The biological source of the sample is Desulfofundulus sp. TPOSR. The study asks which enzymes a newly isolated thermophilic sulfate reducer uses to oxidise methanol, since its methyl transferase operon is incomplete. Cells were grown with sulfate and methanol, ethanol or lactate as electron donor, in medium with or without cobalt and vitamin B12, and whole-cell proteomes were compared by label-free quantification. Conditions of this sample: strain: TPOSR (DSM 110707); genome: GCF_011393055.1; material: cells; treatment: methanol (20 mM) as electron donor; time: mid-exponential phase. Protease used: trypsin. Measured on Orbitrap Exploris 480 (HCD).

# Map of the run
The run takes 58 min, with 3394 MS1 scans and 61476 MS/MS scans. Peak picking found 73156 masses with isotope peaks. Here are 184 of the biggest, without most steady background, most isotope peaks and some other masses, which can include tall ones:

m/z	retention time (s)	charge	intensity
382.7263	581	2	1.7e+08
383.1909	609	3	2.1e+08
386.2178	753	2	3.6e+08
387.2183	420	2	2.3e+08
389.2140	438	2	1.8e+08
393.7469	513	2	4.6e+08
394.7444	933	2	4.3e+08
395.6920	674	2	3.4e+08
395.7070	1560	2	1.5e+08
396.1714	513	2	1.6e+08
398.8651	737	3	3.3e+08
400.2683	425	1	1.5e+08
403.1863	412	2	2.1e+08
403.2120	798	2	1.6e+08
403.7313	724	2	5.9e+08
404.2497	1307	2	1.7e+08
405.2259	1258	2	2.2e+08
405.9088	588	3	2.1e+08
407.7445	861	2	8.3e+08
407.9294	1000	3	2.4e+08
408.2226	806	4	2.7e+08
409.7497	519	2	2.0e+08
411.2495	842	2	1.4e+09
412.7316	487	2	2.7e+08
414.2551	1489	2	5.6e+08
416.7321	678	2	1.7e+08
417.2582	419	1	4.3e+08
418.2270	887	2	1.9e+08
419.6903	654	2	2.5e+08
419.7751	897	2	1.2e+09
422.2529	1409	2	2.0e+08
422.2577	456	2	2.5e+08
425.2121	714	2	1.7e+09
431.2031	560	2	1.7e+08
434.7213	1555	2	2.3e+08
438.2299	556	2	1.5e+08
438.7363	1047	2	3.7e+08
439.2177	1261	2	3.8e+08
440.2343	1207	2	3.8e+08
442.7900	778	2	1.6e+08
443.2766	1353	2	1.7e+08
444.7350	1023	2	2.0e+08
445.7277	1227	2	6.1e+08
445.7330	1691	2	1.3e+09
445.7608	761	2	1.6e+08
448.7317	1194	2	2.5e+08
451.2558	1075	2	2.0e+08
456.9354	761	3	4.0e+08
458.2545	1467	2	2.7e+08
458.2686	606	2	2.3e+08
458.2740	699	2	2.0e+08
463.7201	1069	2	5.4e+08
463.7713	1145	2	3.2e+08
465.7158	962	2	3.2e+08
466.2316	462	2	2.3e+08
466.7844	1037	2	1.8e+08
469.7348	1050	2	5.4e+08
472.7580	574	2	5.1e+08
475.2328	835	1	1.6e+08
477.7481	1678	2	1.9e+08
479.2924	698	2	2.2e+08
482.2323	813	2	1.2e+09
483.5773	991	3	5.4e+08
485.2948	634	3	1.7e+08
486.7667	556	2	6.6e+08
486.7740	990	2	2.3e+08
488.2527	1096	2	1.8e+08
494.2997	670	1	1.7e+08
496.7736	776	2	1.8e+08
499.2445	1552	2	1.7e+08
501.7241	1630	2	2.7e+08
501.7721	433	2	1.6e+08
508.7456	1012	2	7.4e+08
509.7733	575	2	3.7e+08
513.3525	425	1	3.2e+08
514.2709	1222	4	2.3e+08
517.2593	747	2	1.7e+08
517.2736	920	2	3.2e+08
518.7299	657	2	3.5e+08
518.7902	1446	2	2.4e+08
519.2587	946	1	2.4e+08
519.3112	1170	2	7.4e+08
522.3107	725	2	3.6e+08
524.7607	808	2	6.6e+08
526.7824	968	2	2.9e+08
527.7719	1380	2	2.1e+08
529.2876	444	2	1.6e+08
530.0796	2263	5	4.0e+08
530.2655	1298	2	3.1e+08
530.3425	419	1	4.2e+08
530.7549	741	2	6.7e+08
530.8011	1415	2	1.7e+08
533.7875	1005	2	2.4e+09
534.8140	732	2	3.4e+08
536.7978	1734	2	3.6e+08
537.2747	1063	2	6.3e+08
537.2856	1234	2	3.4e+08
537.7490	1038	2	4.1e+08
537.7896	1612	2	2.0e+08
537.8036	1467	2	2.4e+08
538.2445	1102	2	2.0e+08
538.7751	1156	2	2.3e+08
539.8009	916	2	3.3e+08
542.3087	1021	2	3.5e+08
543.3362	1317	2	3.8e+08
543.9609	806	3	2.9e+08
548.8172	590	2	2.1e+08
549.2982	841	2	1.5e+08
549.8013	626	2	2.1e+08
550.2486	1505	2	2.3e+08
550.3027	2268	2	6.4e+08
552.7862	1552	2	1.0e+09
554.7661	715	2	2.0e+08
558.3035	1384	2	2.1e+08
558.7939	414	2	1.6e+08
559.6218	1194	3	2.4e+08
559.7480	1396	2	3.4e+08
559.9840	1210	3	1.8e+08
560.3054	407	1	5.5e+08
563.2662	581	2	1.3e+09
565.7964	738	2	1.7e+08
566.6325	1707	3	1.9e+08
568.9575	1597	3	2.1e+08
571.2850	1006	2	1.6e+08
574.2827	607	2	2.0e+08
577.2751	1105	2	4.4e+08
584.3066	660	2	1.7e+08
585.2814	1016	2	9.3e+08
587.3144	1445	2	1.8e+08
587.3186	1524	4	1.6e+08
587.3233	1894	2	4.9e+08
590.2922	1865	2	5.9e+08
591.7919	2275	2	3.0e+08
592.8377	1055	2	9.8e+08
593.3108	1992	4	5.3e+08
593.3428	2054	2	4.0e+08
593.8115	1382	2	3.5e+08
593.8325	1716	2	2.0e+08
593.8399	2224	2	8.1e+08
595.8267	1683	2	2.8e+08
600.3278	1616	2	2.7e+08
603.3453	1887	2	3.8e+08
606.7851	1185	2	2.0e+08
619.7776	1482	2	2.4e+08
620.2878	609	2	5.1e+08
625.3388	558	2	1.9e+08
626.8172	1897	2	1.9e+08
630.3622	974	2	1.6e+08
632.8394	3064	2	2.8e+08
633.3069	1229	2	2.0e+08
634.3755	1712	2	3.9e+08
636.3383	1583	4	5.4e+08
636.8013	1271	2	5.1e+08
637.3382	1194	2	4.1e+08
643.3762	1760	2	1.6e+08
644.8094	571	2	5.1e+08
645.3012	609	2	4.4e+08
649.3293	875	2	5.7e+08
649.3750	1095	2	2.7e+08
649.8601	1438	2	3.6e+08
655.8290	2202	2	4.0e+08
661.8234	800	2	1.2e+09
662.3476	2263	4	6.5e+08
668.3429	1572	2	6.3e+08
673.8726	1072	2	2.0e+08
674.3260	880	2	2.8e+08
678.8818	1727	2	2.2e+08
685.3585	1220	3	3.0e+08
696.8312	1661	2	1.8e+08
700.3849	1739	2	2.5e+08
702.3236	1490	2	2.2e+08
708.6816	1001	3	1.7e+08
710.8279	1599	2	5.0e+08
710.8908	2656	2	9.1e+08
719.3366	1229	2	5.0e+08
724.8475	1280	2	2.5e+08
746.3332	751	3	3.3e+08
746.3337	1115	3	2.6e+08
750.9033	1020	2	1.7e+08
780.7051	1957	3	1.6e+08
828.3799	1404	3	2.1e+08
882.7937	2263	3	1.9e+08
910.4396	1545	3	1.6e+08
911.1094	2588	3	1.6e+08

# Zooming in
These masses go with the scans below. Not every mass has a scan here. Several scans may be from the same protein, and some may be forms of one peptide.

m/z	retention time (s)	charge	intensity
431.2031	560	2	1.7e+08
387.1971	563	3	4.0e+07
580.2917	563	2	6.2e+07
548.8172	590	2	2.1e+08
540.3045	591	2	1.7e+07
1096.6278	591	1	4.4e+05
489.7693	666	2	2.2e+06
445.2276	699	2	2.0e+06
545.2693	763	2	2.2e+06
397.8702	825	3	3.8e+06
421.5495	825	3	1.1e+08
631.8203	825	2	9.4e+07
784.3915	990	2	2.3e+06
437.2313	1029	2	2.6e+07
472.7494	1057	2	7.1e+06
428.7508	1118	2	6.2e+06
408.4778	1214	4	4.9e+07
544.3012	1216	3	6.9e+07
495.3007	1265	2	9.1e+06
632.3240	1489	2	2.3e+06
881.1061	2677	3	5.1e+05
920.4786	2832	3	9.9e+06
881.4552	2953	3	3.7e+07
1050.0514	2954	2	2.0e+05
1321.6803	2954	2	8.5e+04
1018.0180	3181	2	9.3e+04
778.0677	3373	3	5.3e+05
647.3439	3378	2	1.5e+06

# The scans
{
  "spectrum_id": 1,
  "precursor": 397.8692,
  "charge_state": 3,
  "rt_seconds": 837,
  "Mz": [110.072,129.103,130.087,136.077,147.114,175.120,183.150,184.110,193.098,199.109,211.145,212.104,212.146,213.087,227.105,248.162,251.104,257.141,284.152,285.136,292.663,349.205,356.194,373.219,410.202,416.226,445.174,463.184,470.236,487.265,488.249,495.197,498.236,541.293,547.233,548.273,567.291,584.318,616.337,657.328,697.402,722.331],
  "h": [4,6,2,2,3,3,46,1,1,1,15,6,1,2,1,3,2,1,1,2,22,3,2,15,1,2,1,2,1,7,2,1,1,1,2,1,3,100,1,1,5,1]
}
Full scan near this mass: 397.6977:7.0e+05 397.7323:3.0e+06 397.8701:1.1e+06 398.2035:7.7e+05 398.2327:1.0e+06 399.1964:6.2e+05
Putative peptide: PDYSIKDPEK
Posterior probability: 0.70
Also possible: none in contention
Identified fragments: 129.103 = y1-H2O | 130.087 = y1-NH3 | 136.077 = imm(Y) | 147.114 = y1 | 213.087 = b2 | 410.202 = b7(2+) | 445.174 = b4-H2O | 463.184 = b4 | 470.236 = y4-H2O | 616.337 = y5

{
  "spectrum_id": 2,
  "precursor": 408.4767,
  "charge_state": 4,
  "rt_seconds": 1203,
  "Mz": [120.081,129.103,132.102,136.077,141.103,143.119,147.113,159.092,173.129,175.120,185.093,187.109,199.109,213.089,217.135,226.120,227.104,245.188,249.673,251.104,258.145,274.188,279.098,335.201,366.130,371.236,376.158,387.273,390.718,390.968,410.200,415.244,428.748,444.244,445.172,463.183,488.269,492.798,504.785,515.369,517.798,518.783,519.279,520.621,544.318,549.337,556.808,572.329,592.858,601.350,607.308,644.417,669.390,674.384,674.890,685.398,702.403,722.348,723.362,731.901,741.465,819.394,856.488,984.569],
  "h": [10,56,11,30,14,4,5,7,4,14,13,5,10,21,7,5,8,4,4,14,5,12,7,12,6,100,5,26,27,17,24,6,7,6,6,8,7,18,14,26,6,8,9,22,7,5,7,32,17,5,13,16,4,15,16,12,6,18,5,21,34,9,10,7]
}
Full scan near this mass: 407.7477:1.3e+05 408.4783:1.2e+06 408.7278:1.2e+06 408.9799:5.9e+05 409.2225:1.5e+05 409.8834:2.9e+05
Putative peptide: APDYSIKDPEKLVR
Posterior probability: 0.99
Also possible: none in contention
Identified fragments: 136.077 = imm(Y) | 141.103 = a2 | 175.120 = y1 | 185.093 = internal PD-CO | 199.109 = internal PE-CO | 213.089 = internal PD | 227.104 = internal PE | 249.673 = y4-NH3(2+) | 251.104 = internal YS | 258.145 = internal EK | 274.188 = y2 | 279.098 = internal DY | 366.130 = internal DYS | 371.236 = y6(2+) | 387.273 = y3 | 390.718 = y13(4+) | 390.968 = y13(4+) iso1 | 428.748 = y7(2+) | 444.244 = internal SIKD | 463.183 = internal PDYS | 488.269 = y12(3+) | 492.798 = y8(2+) | 515.369 = y4 | 520.621 = y13(3+) | 549.337 = y9(2+) | 592.858 = y10(2+) | 644.417 = y5 | 674.384 = y11(2+) | 674.890 = y11(2+) iso1 | 731.901 = y12(2+) | 741.465 = y6 | 856.488 = y7

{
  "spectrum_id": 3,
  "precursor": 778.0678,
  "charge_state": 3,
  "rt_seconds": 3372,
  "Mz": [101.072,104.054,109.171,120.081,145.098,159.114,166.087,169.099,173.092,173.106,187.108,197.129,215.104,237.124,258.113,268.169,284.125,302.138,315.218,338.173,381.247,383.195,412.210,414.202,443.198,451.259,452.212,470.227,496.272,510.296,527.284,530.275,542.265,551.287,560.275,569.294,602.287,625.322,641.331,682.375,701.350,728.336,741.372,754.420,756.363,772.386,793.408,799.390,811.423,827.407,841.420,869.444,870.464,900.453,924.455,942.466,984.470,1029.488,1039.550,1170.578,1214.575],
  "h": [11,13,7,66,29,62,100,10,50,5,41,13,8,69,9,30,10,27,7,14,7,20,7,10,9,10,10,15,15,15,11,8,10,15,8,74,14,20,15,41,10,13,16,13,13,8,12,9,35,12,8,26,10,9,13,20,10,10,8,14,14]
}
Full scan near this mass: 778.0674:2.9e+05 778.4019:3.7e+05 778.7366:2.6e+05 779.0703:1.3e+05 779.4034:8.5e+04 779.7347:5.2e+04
Putative peptide: SVDPAVLEMIDVAQEQGVITAF
Posterior probability: 0.99
Also possible: none in contention
Identified fragments: 101.072 = imm(Q) | 104.054 = imm(M) | 120.081 = imm(F) | 145.098 = internal TA-CO | 159.114 = a2 | 166.087 = y1 | 169.099 = b2-H2O | 173.092 = internal TA | 187.108 = b2 | 215.104 = internal VD | 237.124 = y2 | 268.169 = internal PAV | 284.125 = b3-H2O | 302.138 = b3 | 338.173 = y3 | 383.195 = internal VDPA | 414.202 = internal DVAQ | 451.259 = y4 | 452.212 = b5-H2O | 470.227 = b5 | 510.296 = internal PAVLE | 551.287 = b6-H2O | 569.294 = b6 | 641.331 = internal PAVLEM | 682.375 = b7 | 772.386 = precursor-NH3(3+) | 793.408 = b8-H2O | 811.423 = b8 | 924.455 = b9-H2O | 942.466 = b9 | 1170.578 = b11

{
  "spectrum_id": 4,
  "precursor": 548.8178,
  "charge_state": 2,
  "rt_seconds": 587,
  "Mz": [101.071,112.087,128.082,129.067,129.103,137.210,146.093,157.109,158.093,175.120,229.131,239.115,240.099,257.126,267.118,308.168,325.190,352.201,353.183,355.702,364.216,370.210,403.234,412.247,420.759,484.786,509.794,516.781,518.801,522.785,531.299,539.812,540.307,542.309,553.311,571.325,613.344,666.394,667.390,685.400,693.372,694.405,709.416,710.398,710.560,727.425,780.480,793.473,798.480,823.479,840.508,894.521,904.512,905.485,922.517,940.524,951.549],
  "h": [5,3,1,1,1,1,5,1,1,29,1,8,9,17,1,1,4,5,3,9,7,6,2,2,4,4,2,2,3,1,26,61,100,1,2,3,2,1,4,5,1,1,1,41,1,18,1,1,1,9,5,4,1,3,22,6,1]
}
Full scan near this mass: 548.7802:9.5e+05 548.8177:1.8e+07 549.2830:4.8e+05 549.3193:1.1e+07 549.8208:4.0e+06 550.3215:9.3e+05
Putative peptide: QQIPARVER
Posterior probability: 0.99
Also possible: none in contention
Identified fragments: 101.071 = a1 | 112.087 = imm(R-NH3) | 157.109 = y1-H2O | 158.093 = y1-NH3 | 175.120 = y1 | 229.131 = a2 | 239.115 = b2-H2O | 240.099 = b2-NH3 | 257.126 = b2 | 352.201 = b3-H2O | 353.183 = b3-NH3 | 355.702 = y6-NH3(2+) | 364.216 = y6(2+) | 370.210 = b3 | 403.234 = y3 | 412.247 = y7-NH3(2+) | 420.759 = y7(2+) | 484.786 = y8(2+) | 539.812 = precursor-H2O(2+) | 540.307 = precursor-NH3(2+) | 542.309 = y4-NH3 | 553.311 = internal PARVE | 613.344 = y5-NH3 | 694.405 = b6 | 709.416 = y6-H2O | 710.398 = y6-NH3 | 727.425 = y6 | 793.473 = b7 | 823.479 = y7-NH3 | 840.508 = y7 | 894.521 = a8 | 904.512 = b8-H2O | 905.485 = b8-NH3 | 922.517 = b8 | 951.549 = y8-NH3

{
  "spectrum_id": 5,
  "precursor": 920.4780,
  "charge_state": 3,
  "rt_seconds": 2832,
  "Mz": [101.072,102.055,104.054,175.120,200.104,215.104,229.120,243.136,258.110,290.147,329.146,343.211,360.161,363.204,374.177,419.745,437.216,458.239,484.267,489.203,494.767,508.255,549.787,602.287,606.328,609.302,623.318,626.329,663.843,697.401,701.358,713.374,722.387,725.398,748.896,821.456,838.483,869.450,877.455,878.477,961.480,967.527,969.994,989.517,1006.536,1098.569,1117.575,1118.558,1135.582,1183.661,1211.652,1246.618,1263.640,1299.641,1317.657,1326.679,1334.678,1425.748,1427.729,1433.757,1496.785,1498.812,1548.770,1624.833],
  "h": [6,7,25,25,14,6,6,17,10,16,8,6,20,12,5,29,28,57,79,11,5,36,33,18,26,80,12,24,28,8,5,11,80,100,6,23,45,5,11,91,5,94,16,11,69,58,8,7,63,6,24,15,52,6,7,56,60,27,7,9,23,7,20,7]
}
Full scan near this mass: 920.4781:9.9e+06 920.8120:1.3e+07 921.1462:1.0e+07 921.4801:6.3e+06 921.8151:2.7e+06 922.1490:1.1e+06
Putative peptide: RSVDPAVLEMIDVAQEQGVITAFDR
Posterior probability: 0.99
Also possible: none in contention
Identified fragments: 101.072 = imm(Q) | 102.055 = imm(E) | 104.054 = imm(M) | 175.120 = y1 | 200.104 = internal AQ | 215.104 = internal VD | 229.120 = internal ID | 243.136 = internal LE | 258.110 = internal QE | 290.147 = y2 | 329.146 = internal AQE | 343.211 = b3 | 360.161 = internal MID | 363.204 = b7(2+) | 374.177 = internal LEM | 419.745 = b8(2+) | 437.216 = y3 | 458.239 = b4 | 484.267 = b9(2+) | 489.203 = internal EMID | 494.767 = y9-H2O(2+) | 508.255 = y4 | 549.787 = b10(2+) | 606.328 = b11(2+) | 609.302 = y5 | 623.318 = y11-H2O(2+) | 626.329 = b6 | 663.843 = b12(2+) | 697.401 = a7 | 713.374 = b13(2+) | 722.387 = y6 | 725.398 = b7 | 748.896 = b14(2+) | 821.456 = y7 | 838.483 = b8 | 877.455 = b16(2+) | 878.477 = y8 | 961.480 = y17(2+) | 967.527 = b9 | 969.994 = b18(2+) | 989.517 = y9-NH3 | 1006.536 = y9 | 1098.569 = b10 | 1117.575 = y10-H2O | 1118.558 = y10-NH3 | 1135.582 = y10 | 1183.661 = a11 | 1211.652 = b11 | 1246.618 = y11-NH3 | 1263.640 = y11 | 1317.657 = y12-NH3 | 1326.679 = b12 | 1334.678 = y12 | 1425.748 = b13 | 1433.757 = y13 | 1496.785 = b14 | 1548.770 = y14 | 1624.833 = b15

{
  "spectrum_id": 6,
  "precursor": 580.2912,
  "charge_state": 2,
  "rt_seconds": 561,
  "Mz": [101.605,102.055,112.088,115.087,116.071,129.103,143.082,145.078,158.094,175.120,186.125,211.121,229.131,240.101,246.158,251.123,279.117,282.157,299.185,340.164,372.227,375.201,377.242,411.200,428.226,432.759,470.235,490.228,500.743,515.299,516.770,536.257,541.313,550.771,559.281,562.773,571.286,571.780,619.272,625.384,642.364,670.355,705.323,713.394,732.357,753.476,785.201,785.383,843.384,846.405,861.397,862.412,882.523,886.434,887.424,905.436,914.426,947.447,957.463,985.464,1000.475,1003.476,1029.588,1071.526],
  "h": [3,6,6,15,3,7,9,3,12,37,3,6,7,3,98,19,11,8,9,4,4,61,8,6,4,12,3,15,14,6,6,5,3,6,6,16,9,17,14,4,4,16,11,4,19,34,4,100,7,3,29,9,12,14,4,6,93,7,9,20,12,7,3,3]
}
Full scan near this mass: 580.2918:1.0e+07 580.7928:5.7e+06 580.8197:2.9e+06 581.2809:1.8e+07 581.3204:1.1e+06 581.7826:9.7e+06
Putative peptide: AARELEDEAR
Posterior probability: 0.99
Also possible: none in contention
Identified fragments: 102.055 = imm(E) | 112.088 = imm(R-NH3) | 115.087 = a2 | 143.082 = b2 | 158.094 = y1-NH3 | 175.120 = y1 | 229.131 = y2-NH3 | 246.158 = y2 | 282.157 = b3-NH3 | 299.185 = b3 | 375.201 = y3 | 411.200 = b4-NH3 | 428.226 = b4 | 490.228 = y4 | 500.743 = y8-NH3(2+) | 536.257 = y9-NH3(2+) | 541.313 = b5 | 571.286 = precursor-H2O(2+) | 571.780 = precursor-NH3(2+) | 619.272 = y5 | 642.364 = a6 | 670.355 = b6 | 732.357 = y6 | 785.383 = b7 | 843.384 = y7-H2O | 861.397 = y7 | 886.434 = a8 | 914.426 = b8 | 957.463 = a9 | 985.464 = b9 | 1000.475 = y8-NH3

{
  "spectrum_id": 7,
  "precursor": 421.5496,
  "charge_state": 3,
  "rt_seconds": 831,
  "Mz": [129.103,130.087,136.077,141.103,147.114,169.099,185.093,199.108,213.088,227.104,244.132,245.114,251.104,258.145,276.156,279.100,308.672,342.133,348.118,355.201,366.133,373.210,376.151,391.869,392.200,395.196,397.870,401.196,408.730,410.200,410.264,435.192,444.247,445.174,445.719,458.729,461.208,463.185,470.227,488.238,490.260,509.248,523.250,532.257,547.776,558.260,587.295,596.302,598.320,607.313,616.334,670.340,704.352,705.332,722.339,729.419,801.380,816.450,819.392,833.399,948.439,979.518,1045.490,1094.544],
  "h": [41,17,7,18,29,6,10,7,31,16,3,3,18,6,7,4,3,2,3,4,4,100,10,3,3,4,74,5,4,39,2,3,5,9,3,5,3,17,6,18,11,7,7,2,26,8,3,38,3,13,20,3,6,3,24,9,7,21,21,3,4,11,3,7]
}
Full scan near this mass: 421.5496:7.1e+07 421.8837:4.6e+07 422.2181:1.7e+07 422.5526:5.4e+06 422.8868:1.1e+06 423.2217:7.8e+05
Compared with scan 2, the neutral mass is about 368.25 Da lighter. Shifted by that mass, divided by the ion's charge: scan 2's y4 to 147.114 (y1 here), y6 to 373.210 (y3 here), y7 to 488.238 (y4 here), y8(2+) to 308.672 (y5(2+) here), y10(2+) to 408.730 (y7(2+) here).
Putative peptide: APDYSIKDPEK
Posterior probability: 0.99
Also possible: none in contention
Identified fragments: 129.103 = y1-H2O | 130.087 = y1-NH3 | 136.077 = imm(Y) | 141.103 = a2 | 147.114 = y1 | 169.099 = b2 | 185.093 = internal PD-CO | 199.108 = internal PE-CO | 213.088 = internal PD | 227.104 = internal PE | 244.132 = internal KD | 251.104 = internal YS | 258.145 = y2-H2O | 276.156 = y2 | 279.100 = internal DY | 308.672 = y5(2+) | 342.133 = internal DPE | 355.201 = y3-H2O | 366.133 = internal DYS | 373.210 = y3 | 376.151 = internal PDY | 397.870 = y10(3+) | 408.730 = y7(2+) | 444.247 = internal SIKD | 445.719 = b8(2+) | 463.185 = internal PDYS | 470.227 = y4-H2O | 488.238 = y4 | 490.260 = y8(2+) | 547.776 = y9(2+) | 587.295 = y10-H2O(2+) | 596.302 = y10(2+) | 598.320 = y5-H2O | 616.334 = y5 | 729.419 = y6 | 816.450 = y7 | 979.518 = y8 | 1094.544 = y9

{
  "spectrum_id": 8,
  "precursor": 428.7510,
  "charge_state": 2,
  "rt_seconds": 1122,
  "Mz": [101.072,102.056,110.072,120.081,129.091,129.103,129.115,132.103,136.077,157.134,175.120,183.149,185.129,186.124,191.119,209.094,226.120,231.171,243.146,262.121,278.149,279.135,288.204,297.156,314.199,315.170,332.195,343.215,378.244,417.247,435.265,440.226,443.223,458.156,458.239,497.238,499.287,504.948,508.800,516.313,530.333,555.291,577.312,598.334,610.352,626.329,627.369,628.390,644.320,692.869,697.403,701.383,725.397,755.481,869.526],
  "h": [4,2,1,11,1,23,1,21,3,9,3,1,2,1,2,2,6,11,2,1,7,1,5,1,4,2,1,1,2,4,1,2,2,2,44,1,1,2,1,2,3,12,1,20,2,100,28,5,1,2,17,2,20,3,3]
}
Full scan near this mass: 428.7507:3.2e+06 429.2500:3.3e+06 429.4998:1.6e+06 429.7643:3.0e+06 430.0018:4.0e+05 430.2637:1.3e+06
Relative to scan 5, the neutral mass is about 1902.92 Da lighter. Recurring here: that scan's b3, b4, b6 and b7.
Putative peptide: RSVDPAVL
Posterior probability: 0.95
Also possible: none in contention
Identified fragments: 129.115 = a1 | 132.103 = y1 | 231.171 = y2 | 278.149 = b5(2+) | 343.215 = b3 | 440.226 = b4-H2O | 458.239 = b4 | 555.291 = b5 | 598.334 = a6 | 626.329 = b6 | 697.403 = a7 | 725.397 = b7

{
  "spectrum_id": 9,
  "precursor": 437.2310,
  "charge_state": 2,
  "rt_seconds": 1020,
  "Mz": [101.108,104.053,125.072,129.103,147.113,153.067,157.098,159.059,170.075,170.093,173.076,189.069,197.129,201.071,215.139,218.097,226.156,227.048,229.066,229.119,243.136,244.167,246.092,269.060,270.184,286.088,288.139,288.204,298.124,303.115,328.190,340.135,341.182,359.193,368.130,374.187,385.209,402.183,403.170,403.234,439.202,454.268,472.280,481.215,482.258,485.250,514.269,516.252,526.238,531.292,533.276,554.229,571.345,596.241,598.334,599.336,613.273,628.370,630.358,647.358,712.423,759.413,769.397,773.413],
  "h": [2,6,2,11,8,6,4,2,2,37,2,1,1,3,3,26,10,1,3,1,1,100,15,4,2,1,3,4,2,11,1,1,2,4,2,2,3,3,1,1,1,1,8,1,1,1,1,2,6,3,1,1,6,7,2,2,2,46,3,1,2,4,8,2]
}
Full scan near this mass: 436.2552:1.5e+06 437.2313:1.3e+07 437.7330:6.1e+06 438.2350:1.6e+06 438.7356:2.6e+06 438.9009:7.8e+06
Putative peptide: NMGVLDPK
Posterior probability: 0.99
Also possible: none in contention
Identified fragments: 101.108 = imm(K) | 104.053 = imm(M) | 129.103 = y1-H2O | 147.113 = y1 | 157.098 = internal GV | 189.069 = internal MG | 218.097 = a2 | 226.156 = y2-H2O | 229.066 = b2-NH3 | 229.119 = internal LD | 244.167 = y2 | 246.092 = b2 | 270.184 = internal GVL | 286.088 = b3-NH3 | 288.139 = internal MGV | 303.115 = b3 | 328.190 = internal VLD | 341.182 = y3-H2O | 359.193 = y3 | 374.187 = a4 | 385.209 = internal GVLD | 402.183 = b4 | 454.268 = y4-H2O | 472.280 = y4 | 571.345 = y5 | 613.273 = b6-NH3 | 628.370 = y6 | 759.413 = y7

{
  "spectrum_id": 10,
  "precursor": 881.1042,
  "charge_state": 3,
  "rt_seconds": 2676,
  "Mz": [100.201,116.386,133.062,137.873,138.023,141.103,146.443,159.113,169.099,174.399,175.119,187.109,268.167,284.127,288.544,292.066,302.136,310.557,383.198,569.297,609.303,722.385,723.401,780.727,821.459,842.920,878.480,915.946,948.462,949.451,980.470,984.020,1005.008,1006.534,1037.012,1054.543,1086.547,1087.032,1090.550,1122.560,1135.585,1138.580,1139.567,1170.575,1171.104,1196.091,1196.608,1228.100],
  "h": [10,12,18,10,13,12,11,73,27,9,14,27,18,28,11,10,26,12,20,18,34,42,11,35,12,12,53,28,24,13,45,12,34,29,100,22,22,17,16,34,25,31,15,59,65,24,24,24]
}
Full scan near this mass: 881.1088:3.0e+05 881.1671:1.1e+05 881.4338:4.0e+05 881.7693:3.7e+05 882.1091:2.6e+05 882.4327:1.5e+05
Compared with scan 5, the neutral mass is about 118.12 Da lighter. The peaks in common include scan 5's y1, y5, y6, y7, y8, y9 and y10.
Putative peptide: SVDPAVLEM[Oxidation]IDVAQEQGVITAFDR with a sodium ion in place of a proton (+21.982 Da); the site is not settled
Posterior probability: 0.90
Also possible: none in contention
Identified fragments: 159.113 = a2 | 169.099 = b2-H2O | 175.119 = y1 | 187.109 = b2 | 268.167 = internal PAV | 284.127 = b3-H2O | 302.136 = b3 | 383.198 = internal VDPA | 569.297 = b6 | 609.303 = y5 | 722.385 = y6 | 780.727 = y21(3+) | 821.459 = y7 | 878.480 = y8 | 915.946 = y16(2+) | 948.462 = y17-CH4SO(2+) | 980.470 = y17(2+) | 1005.008 = y18-CH4SO(2+) | 1006.534 = y9 | 1037.012 = y18(2+) | 1054.543 = y19-CH4SO(2+) | 1086.547 = y19(2+) | 1135.585 = y10 | 1170.575 = y21(2+) | 1228.100 = y22(2+)

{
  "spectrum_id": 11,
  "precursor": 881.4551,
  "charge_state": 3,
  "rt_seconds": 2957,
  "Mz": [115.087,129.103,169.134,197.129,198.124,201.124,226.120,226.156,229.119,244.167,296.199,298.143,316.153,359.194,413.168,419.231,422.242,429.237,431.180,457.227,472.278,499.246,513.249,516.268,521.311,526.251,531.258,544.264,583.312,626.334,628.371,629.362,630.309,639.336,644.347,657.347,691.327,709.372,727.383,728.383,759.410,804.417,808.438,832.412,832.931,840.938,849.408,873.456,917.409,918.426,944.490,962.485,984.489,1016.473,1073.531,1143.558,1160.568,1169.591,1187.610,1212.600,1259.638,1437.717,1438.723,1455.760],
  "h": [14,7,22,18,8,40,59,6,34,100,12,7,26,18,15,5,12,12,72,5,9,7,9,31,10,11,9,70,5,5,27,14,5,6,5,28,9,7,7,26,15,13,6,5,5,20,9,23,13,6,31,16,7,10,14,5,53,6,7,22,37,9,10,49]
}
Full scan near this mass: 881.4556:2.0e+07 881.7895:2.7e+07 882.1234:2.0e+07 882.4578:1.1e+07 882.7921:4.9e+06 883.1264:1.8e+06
Relative to scan 9, the neutral mass is about 1768.90 Da heavier. The peaks in common include that scan's y2, y3, y4, y6 and y7.
Putative peptide: DLSDIIFGTPQPVVSEANMGVLDPK
Posterior probability: 0.99
Also possible: none in contention
Identified fragments: 129.103 = y1-H2O | 169.134 = internal PV-CO | 197.129 = internal PV | 198.124 = internal PQ-CO | 201.124 = a2 | 226.120 = internal PQ | 226.156 = y2-H2O | 229.119 = b2 | 244.167 = y2 | 296.199 = internal PVV | 298.143 = b3-H2O | 316.153 = b3 | 359.194 = y3 | 413.168 = b4-H2O | 419.231 = internal IFGT | 422.242 = internal PQPV | 429.237 = internal LSDI | 431.180 = b4 | 472.278 = y4 | 516.268 = a5 | 521.311 = internal PQPVV | 526.251 = b5-H2O | 544.264 = b5 | 583.312 = internal PVVSEA | 628.371 = y6 | 639.336 = b6-H2O | 657.347 = b6 | 728.383 = y14(2+) | 759.410 = y7 | 804.417 = b7 | 840.938 = y16(2+) | 873.456 = y8 | 944.490 = y9 | 962.485 = b9 | 1073.531 = y10 | 1160.568 = y11 | 1169.591 = b11-H2O | 1187.610 = b11 | 1259.638 = y12 | 1438.723 = y14-NH3 | 1455.760 = y14

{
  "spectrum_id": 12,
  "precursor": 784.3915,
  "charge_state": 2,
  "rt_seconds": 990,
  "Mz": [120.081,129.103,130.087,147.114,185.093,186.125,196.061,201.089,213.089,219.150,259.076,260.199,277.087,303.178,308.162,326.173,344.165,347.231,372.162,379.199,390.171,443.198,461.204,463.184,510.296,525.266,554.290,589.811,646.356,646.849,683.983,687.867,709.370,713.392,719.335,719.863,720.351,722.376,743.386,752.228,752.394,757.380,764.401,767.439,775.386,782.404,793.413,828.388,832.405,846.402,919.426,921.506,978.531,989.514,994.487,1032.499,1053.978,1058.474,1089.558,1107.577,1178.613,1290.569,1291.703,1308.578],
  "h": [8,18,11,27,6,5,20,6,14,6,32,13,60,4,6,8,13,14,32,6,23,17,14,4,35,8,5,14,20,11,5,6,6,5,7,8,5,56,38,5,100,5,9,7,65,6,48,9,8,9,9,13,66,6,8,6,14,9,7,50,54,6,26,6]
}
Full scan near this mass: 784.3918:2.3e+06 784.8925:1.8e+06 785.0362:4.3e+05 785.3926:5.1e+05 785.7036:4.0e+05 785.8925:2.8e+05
Putative peptide: EM[Oxidation]IAEGKAPDYSIK
Posterior probability: 0.99
Also possible: none in contention
Identified fragments: 129.103 = y1-H2O | 130.087 = y1-NH3 | 147.114 = y1 | 186.125 = internal GK | 201.089 = internal AE | 213.089 = b2-CH4SO | 259.076 = b2-H2O | 260.199 = y2 | 277.087 = b2 | 326.173 = b3-CH4SO | 347.231 = y3 | 372.162 = b3-H2O | 390.171 = b3 | 443.198 = b4-H2O | 461.204 = b4 | 463.184 = internal PDYS | 510.296 = y4 | 554.290 = y10(2+) | 589.811 = y11(2+) | 646.356 = y12(2+) | 687.867 = y13-CH4SO(2+) | 719.863 = y13(2+) | 722.376 = y6 | 752.394 = precursor-CH4SO(2+) | 775.386 = precursor-H2O(2+) | 782.404 = b8-CH4SO | 793.413 = y7 | 828.388 = b8-H2O | 846.402 = b8 | 921.506 = y8 | 978.531 = y9 | 994.487 = b10-CH4SO | 1058.474 = b10 | 1089.558 = y10-H2O | 1107.577 = y10 | 1178.613 = y11 | 1290.569 = b12-H2O | 1291.703 = y12 | 1308.578 = b12

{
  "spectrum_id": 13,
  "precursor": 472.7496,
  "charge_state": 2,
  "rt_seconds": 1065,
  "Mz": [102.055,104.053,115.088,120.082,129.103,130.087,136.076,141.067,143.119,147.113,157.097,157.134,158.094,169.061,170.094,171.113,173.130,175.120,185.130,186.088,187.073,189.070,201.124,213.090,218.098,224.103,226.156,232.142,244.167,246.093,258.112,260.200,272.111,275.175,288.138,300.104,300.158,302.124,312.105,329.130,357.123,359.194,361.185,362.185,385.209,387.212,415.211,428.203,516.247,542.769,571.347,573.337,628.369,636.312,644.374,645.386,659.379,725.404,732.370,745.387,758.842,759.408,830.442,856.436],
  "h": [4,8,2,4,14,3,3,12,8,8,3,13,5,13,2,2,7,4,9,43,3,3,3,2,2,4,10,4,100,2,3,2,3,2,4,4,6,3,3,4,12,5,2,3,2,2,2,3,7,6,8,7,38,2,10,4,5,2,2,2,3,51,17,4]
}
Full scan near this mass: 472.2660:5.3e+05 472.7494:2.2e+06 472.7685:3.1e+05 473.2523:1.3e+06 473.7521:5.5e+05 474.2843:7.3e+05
Against scan 9, the neutral mass is about 71.04 Da heavier. The peaks in common include scan 9's y1, y2, y3, y5, y6 and y7.
Putative peptide: ANMGVLDPK
Posterior probability: 0.99
Also possible: none in contention
Identified fragments: 104.053 = imm(M) | 129.103 = y1-H2O | 130.087 = y1-NH3 | 147.113 = y1 | 157.097 = internal GV | 158.094 = a2 | 169.061 = b2-NH3 | 186.088 = b2 | 189.070 = internal MG | 218.098 = internal NM-CO | 226.156 = y2-H2O | 244.167 = y2 | 246.093 = internal NM | 288.138 = internal MGV | 300.104 = b3-NH3 | 357.123 = b4-NH3 | 359.194 = y3 | 385.209 = internal GVLD | 571.347 = y5 | 628.369 = y6 | 759.408 = y7

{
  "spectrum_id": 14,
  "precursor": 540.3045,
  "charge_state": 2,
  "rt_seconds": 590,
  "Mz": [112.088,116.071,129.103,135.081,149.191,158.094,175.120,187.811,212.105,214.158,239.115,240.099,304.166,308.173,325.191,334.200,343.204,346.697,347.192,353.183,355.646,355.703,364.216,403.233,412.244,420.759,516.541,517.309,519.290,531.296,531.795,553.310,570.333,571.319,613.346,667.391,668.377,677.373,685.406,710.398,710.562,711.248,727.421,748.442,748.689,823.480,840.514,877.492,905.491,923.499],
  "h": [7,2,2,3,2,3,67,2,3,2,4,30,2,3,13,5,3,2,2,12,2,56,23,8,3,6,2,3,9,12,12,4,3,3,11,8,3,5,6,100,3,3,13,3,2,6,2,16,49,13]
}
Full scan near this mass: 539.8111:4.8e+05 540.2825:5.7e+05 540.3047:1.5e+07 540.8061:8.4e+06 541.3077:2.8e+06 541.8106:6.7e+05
Against scan 4, the neutral mass is about 17.03 Da lighter. Recurring here: that scan's y1, y3, y6, y6(2+), y7 and y7(2+). Moved by the same mass: scan 4's b2 to 240.099, b3 to 353.183, b6 to 677.373, b8 to 905.491.
Putative peptide: [Gln->pyro-Glu]-QQIPARVER
Posterior probability: 0.98
Also possible: none in contention
Identified fragments: 112.088 = imm(R-NH3) | 158.094 = y1-NH3 | 175.120 = y1 | 212.105 = a2 | 240.099 = b2 | 304.166 = y2 | 325.191 = a3 | 353.183 = b3 | 355.703 = y6-NH3(2+) | 364.216 = y6(2+) | 403.233 = y3 | 412.244 = y7-NH3(2+) | 420.759 = y7(2+) | 531.296 = precursor-H2O(2+) | 531.795 = precursor-NH3(2+) | 553.310 = internal PARVE | 613.346 = y5-NH3 | 677.373 = b6 | 710.398 = y6-NH3 | 727.421 = y6 | 823.480 = y7-NH3 | 840.514 = y7 | 877.492 = a8 | 905.491 = b8

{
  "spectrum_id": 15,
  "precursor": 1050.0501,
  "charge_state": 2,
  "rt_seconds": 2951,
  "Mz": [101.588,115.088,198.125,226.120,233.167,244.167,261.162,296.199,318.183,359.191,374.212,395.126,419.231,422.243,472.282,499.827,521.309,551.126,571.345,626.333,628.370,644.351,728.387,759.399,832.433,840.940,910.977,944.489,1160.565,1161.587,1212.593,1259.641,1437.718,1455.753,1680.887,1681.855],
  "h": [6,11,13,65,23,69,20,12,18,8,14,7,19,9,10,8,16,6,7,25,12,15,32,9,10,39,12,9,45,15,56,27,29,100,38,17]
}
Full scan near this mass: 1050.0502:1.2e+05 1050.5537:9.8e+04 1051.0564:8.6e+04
Relative to scan 11, this peptide measures about 543.26 Da lighter. The two peak together, so the shorter may have broken off the longer in the ion source. The peaks in common include scan 11's y6, y7, y9, y11, y12, y14, y14(2+) and y16(2+). Moved by the same mass: that scan's b7 to 261.162 (b2 here), b9 to 419.231 (b4 here), b11 to 644.351 (b6 here).
Putative peptide: IFGTPQPVVSEANMGVLDPK
Posterior probability: 0.99
Also possible: none in contention
Identified fragments: 198.125 = internal PQ-CO | 226.120 = internal PQ | 233.167 = a2 | 244.167 = y2 | 261.162 = b2 | 296.199 = internal PVV | 318.183 = b3 | 359.191 = y3 | 419.231 = b4 | 422.243 = internal PQPV | 472.282 = y4 | 521.309 = internal PQPVV | 571.345 = y5 | 626.333 = b6-H2O | 628.370 = y6 | 644.351 = b6 | 728.387 = y14(2+) | 759.399 = y7 | 832.433 = y16-NH3(2+) | 840.940 = y16(2+) | 910.977 = y18-H2O(2+) | 944.489 = y9 | 1160.565 = y11 | 1259.641 = y12 | 1437.718 = y14-H2O | 1455.753 = y14 | 1680.887 = y16

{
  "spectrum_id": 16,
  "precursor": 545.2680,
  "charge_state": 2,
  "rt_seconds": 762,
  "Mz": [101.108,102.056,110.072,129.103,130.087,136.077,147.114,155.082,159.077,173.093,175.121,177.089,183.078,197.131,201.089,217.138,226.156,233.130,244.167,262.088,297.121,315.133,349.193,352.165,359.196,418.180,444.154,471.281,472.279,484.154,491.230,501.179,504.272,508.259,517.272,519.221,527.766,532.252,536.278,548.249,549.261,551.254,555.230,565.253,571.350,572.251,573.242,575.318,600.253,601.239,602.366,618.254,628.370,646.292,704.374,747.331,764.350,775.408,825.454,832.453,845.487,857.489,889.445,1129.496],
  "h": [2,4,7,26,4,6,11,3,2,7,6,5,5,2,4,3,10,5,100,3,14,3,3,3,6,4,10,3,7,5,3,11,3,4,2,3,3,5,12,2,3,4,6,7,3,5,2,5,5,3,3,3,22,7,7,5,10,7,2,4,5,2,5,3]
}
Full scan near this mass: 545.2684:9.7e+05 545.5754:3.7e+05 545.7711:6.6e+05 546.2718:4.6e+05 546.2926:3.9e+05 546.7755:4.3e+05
Compared with scan 13, the neutral mass is about 145.04 Da heavier. Shared peaks include scan 13's y1, y2, y3, y5 and y6.
Putative peptide: EANM[Oxidation]GVLDPK
Posterior probability: 0.99
Also possible: none in contention
Identified fragments: 101.108 = imm(K) | 102.056 = a1 | 129.103 = y1-H2O | 130.087 = y1-NH3 | 147.114 = y1 | 173.093 = a2 | 183.078 = b2-H2O | 201.089 = b2 | 226.156 = y2-H2O | 244.167 = y2 | 262.088 = internal NM[Oxidation] | 297.121 = b3-H2O | 315.133 = b3 | 359.196 = y3 | 418.180 = internal NM[Oxidation]GV | 444.154 = b4-H2O | 472.279 = y4 | 501.179 = b5-H2O | 571.350 = y5 | 600.253 = b6-H2O | 601.239 = b6-NH3 | 618.254 = b6 | 628.370 = y6 | 775.408 = y7 | 825.454 = y8-CH4SO | 889.445 = y8

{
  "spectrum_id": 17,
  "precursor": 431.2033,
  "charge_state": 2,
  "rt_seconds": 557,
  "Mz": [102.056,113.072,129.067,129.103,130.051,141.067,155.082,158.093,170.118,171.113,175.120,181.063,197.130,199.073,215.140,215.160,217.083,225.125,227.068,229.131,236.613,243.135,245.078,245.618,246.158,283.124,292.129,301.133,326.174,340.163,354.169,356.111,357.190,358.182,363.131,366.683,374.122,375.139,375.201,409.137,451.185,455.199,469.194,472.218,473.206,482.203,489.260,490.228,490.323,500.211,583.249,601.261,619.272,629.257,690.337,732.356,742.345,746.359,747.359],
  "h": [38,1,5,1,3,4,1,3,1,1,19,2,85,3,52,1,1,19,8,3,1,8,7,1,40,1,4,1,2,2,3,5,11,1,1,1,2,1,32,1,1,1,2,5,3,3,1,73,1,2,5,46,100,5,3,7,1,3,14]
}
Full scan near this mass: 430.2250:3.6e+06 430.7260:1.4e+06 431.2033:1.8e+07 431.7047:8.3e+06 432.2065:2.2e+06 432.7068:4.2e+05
Against scan 6, the neutral mass is about 298.18 Da lighter. Recurring here: that scan's y1, y2, y3, y4, y5 and y6. Moved by the same mass: scan 6's b5 to 243.135 (b2 here).
Putative peptide: ELEDEAR
Posterior probability: 0.99
Also possible: none in contention
Identified fragments: 102.056 = a1 | 158.093 = y1-NH3 | 175.120 = y1 | 215.140 = a2 | 217.083 = internal ED-CO | 225.125 = b2-H2O | 227.068 = internal ED-H2O | 229.131 = y2-NH3 | 236.613 = y4-H2O(2+) | 243.135 = b2 | 245.078 = internal ED | 245.618 = y4(2+) | 246.158 = y2 | 301.133 = y5-H2O(2+) | 354.169 = b3-H2O | 356.111 = internal EDE-H2O | 357.190 = y3-H2O | 366.683 = y6(2+) | 374.122 = internal EDE | 375.201 = y3 | 469.194 = b4-H2O | 472.218 = y4-H2O | 473.206 = y4-NH3 | 490.228 = y4 | 601.261 = y5-H2O | 619.272 = y5 | 732.356 = y6

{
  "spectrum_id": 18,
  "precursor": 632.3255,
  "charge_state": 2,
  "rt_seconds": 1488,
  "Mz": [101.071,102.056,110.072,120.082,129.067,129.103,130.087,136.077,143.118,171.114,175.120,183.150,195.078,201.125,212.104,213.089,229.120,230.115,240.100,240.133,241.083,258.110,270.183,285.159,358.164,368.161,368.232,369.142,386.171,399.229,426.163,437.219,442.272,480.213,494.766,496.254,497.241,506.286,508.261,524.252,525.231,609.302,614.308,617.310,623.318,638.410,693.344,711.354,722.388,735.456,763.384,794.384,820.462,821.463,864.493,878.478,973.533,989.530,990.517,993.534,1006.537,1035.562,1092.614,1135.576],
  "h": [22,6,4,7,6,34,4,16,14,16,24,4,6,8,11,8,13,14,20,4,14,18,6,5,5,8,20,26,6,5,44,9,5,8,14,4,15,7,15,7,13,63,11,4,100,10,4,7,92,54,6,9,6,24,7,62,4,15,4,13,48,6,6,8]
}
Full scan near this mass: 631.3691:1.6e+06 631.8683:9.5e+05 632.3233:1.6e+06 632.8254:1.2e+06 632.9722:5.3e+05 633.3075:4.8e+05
Relative to scan 5, the neutral mass is about 1495.78 Da lighter. The peaks in common include scan 5's y1, y3, y5, y6, y7, y8, y9 and y10.
Putative peptide: QEQGVITAFDR
Posterior probability: 0.99
Also possible: none in contention
Identified fragments: 101.071 = a1 | 102.056 = imm(E) | 120.082 = imm(F) | 175.120 = y1 | 230.115 = a2 | 240.100 = b2-H2O | 241.083 = b2-NH3 | 258.110 = b2 | 270.183 = internal GVI | 285.159 = internal QGV | 368.161 = b3-H2O | 369.142 = b3-NH3 | 386.171 = b3 | 426.163 = b4-NH3 | 437.219 = y3 | 494.766 = y9-H2O(2+) | 524.252 = b5-H2O | 525.231 = b5-NH3 | 609.302 = y5 | 623.318 = precursor-H2O(2+) | 722.388 = y6 | 821.463 = y7 | 878.478 = y8 | 1006.537 = y9 | 1135.576 = y10

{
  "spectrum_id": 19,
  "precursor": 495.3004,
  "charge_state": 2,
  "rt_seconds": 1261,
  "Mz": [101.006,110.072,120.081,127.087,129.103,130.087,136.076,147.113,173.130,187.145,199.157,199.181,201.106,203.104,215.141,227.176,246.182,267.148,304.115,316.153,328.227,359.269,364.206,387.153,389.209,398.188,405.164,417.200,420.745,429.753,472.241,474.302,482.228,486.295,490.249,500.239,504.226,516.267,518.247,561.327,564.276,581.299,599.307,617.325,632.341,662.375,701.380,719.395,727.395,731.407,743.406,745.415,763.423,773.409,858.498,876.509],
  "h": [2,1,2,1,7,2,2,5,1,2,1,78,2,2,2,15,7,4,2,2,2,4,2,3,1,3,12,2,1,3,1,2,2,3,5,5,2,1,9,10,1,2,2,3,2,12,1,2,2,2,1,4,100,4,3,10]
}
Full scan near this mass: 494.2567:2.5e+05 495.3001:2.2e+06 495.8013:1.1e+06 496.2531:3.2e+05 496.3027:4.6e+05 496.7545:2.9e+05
Putative peptide: LITTSDIVK
Posterior probability: 0.99
Also possible: none in contention
Identified fragments: 129.103 = y1-H2O | 130.087 = y1-NH3 | 147.113 = y1 | 187.145 = internal IT-CO | 199.181 = a2 | 203.104 = internal TT | 215.141 = internal IT | 227.176 = b2 | 246.182 = y2 | 304.115 = internal TSD | 316.153 = internal SDI | 328.227 = b3 | 359.269 = y3 | 405.164 = internal TTSD | 417.200 = internal TSDI | 429.753 = y8-H2O(2+) | 486.295 = precursor-H2O(2+) | 561.327 = y5 | 662.375 = y6 | 745.415 = y7-H2O | 763.423 = y7 | 858.498 = y8-H2O | 876.509 = y8

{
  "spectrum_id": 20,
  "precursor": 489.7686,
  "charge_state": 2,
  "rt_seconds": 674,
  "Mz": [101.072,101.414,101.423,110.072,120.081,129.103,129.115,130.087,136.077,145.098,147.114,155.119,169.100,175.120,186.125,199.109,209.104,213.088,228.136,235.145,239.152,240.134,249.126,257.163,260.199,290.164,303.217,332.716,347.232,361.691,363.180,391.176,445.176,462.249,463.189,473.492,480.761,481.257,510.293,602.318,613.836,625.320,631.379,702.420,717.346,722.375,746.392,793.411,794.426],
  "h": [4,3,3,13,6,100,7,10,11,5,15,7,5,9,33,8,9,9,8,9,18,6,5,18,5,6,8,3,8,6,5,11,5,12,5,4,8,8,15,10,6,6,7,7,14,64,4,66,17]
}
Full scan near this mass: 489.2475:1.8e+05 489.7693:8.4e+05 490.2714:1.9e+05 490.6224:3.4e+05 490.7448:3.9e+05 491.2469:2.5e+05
Against scan 12, this peptide measures about 589.25 Da lighter. Recurring here: that scan's y1, y2, y3, y4, y6 and y7. Moved by the same mass: scan 12's b8 to 257.163 (b3 here).
Putative peptide: GKAPDYSIK
Posterior probability: 0.99
Also possible: none in contention
Identified fragments: 129.103 = y1-H2O | 130.087 = y1-NH3 | 136.077 = imm(Y) | 147.114 = y1 | 169.100 = b2-NH3 | 186.125 = b2 | 213.088 = internal PD | 239.152 = b3-H2O | 240.134 = b3-NH3 | 257.163 = b3 | 260.199 = y2 | 347.232 = y3 | 361.691 = y6(2+) | 480.761 = precursor-H2O(2+) | 481.257 = precursor-NH3(2+) | 510.293 = y4 | 625.320 = y5 | 722.375 = y6 | 793.411 = y7

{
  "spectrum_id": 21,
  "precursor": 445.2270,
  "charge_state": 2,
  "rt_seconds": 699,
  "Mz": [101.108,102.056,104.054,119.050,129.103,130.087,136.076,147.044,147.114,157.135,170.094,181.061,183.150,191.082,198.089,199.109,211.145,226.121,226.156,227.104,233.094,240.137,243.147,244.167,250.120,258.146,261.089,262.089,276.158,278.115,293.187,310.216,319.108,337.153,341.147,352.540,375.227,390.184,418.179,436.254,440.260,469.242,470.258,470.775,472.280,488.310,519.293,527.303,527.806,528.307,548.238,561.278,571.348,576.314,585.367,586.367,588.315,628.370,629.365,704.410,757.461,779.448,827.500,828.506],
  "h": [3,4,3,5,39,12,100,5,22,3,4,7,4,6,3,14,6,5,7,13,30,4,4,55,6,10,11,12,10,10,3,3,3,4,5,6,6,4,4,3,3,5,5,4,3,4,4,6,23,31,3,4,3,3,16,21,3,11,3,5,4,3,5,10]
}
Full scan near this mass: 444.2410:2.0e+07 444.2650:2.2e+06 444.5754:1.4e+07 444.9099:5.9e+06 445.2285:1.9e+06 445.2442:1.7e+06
Relative to scan 9, the neutral mass is about 15.99 Da heavier. The peaks in common include scan 9's y1, y2, y4, y5 and y6. Shifted by that mass: that scan's b2 to 262.089, b3 to 319.108, b4 to 418.179.
Putative peptide: NM[Oxidation]GVLDPK
Posterior probability: 0.99
Also possible: none in contention
Identified fragments: 101.108 = imm(K) | 104.054 = imm(M) | 129.103 = y1-H2O | 130.087 = y1-NH3 | 147.114 = y1 | 198.089 = b2-CH4SO | 226.156 = y2-H2O | 244.167 = y2 | 262.089 = b2 | 319.108 = b3 | 390.184 = a4 | 418.179 = b4 | 472.280 = y4 | 571.348 = y5 | 628.370 = y6

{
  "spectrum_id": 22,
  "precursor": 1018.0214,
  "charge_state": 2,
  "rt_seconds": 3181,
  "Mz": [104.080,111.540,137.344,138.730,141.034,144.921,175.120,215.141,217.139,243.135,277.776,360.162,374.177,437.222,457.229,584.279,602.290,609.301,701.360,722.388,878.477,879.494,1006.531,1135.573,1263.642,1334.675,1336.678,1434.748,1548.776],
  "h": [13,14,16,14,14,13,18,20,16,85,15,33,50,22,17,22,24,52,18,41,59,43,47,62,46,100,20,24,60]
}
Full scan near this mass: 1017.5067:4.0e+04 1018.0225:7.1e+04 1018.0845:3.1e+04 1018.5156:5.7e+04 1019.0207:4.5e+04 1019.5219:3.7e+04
Compared with scan 5, the neutral mass is about 724.38 Da lighter. The peaks in common include that scan's y5, y6, y8, y9, y10, y11, y12 and y14. Moved by the same mass: that scan's b9 to 243.135 (b2 here), b10 to 374.177 (b3 here), b12 to 602.290 (b5 here), b13 to 701.360 (b6 here).
Putative peptide: LEMIDVAQEQGVITAFDR
Posterior probability: 0.99
Also possible: none in contention
Identified fragments: 175.120 = y1 | 215.141 = a2 | 243.135 = b2 | 360.162 = internal MID | 374.177 = b3 | 437.222 = y3 | 584.279 = b5-H2O | 602.290 = b5 | 609.301 = y5 | 701.360 = b6 | 722.388 = y6 | 878.477 = y8 | 1006.531 = y9 | 1135.573 = y10 | 1263.642 = y11 | 1334.675 = y12 | 1548.776 = y14

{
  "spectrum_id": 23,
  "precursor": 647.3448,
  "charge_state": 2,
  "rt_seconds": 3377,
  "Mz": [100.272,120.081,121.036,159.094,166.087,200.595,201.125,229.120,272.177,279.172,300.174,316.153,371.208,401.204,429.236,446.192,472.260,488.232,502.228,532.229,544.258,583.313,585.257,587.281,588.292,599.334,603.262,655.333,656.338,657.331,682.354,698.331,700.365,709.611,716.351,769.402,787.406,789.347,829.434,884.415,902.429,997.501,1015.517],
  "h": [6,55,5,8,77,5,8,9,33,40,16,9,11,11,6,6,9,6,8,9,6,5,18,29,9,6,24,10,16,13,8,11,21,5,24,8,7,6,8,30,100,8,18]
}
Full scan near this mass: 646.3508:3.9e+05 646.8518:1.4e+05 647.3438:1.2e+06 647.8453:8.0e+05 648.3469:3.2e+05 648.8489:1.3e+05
Putative peptide: WIATDLSDIIF
Posterior probability: 0.99
Also possible: none in contention
Identified fragments: 120.081 = imm(F) | 159.094 = imm(W) | 166.087 = y1 | 201.125 = internal LS | 229.120 = internal DL | 272.177 = a2 | 279.172 = y2 | 300.174 = b2 | 316.153 = internal DLS | 371.208 = b3 | 401.204 = internal IATD | 429.236 = internal LSDI | 472.260 = b4 | 587.281 = b5 | 682.354 = b6-H2O | 700.365 = b6 | 769.402 = b7-H2O | 787.406 = b7 | 884.415 = b8-H2O | 902.429 = b8 | 997.501 = b9-H2O | 1015.517 = b9

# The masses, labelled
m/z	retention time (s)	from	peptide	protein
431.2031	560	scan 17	ELEDEAR	Carbon monoxide dehydrogenase (A0A1M6DNC7)
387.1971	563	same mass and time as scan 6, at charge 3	AARELEDEAR	Carbon monoxide dehydrogenase (A0A1M6DNC7)
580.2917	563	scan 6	AARELEDEAR	Carbon monoxide dehydrogenase (A0A1M6DNC7)
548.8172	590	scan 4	QQIPARVER	Carbon monoxide dehydrogenase (A0A1M6DNC7)
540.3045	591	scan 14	[Gln->pyro-Glu]-QQIPARVER	Carbon monoxide dehydrogenase (A0A1M6DNC7)
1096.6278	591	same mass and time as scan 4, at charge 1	QQIPARVER	Carbon monoxide dehydrogenase (A0A1M6DNC7)
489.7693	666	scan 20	GKAPDYSIK	Carbon monoxide dehydrogenase (A0A1M6DNC7)
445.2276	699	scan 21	NM[Oxidation]GVLDPK	Carbon monoxide dehydrogenase (A0A1M6DNC7)
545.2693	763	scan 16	EANM[Oxidation]GVLDPK	Carbon monoxide dehydrogenase (A0A1M6DNC7)
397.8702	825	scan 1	PDYSIKDPEK (uncertain)	Carbon monoxide dehydrogenase (A0A1M6DNC7), if the peptide is right
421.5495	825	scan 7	APDYSIKDPEK	Carbon monoxide dehydrogenase (A0A1M6DNC7)
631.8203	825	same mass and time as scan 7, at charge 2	APDYSIKDPEK	Carbon monoxide dehydrogenase (A0A1M6DNC7)
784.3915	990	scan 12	EM[Oxidation]IAEGKAPDYSIK	Carbon monoxide dehydrogenase (A0A1M6DNC7)
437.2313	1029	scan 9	NMGVLDPK	Carbon monoxide dehydrogenase (A0A1M6DNC7)
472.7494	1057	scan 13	ANMGVLDPK	Carbon monoxide dehydrogenase (A0A1M6DNC7)
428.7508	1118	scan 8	RSVDPAVL	Carbon monoxide dehydrogenase (A0A1M6DNC7)
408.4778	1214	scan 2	APDYSIKDPEKLVR	Carbon monoxide dehydrogenase (A0A1M6DNC7)
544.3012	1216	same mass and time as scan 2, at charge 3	APDYSIKDPEKLVR	Carbon monoxide dehydrogenase (A0A1M6DNC7)
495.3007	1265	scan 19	LITTSDIVK	Carbon monoxide dehydrogenase (A0A1M6DNC7)
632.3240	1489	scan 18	QEQGVITAFDR	Carbon monoxide dehydrogenase (A0A1M6DNC7)
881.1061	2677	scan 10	SVDPAVLEM[Oxidation]IDVAQEQGVITAFDR + a sodium ion in place of a proton (+21.982 Da) (site open)	Carbon monoxide dehydrogenase (A0A1M6DNC7)
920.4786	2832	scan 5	RSVDPAVLEMIDVAQEQGVITAFDR	Carbon monoxide dehydrogenase (A0A1M6DNC7)
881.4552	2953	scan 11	DLSDIIFGTPQPVVSEANMGVLDPK	Carbon monoxide dehydrogenase (A0A1M6DNC7)
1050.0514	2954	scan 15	IFGTPQPVVSEANMGVLDPK	Carbon monoxide dehydrogenase (A0A1M6DNC7)
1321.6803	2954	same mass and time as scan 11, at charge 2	DLSDIIFGTPQPVVSEANMGVLDPK	Carbon monoxide dehydrogenase (A0A1M6DNC7)
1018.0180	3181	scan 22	LEMIDVAQEQGVITAFDR	Carbon monoxide dehydrogenase (A0A1M6DNC7)
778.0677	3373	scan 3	SVDPAVLEMIDVAQEQGVITAF	Carbon monoxide dehydrogenase (A0A1M6DNC7)
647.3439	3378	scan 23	WIATDLSDIIF	Carbon monoxide dehydrogenase (A0A1M6DNC7)

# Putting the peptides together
- Scans 2, 3, 4, 5, 6, 7, 8, 9, 10, 11, 12, 13, 14, 15, 16, 17, 18, 19, 20, 21, 22 and 23: 20 peptides of Carbon monoxide dehydrogenase (SAMN02745219_00981, A0A1M6DNC7, Desulfofundulus thermosubterraneus). These scans cover residues 28-52, 126-146, 190-198, 247-275, 295-304 and 372-380 of its 673 residues. Scan 1 may belong here too.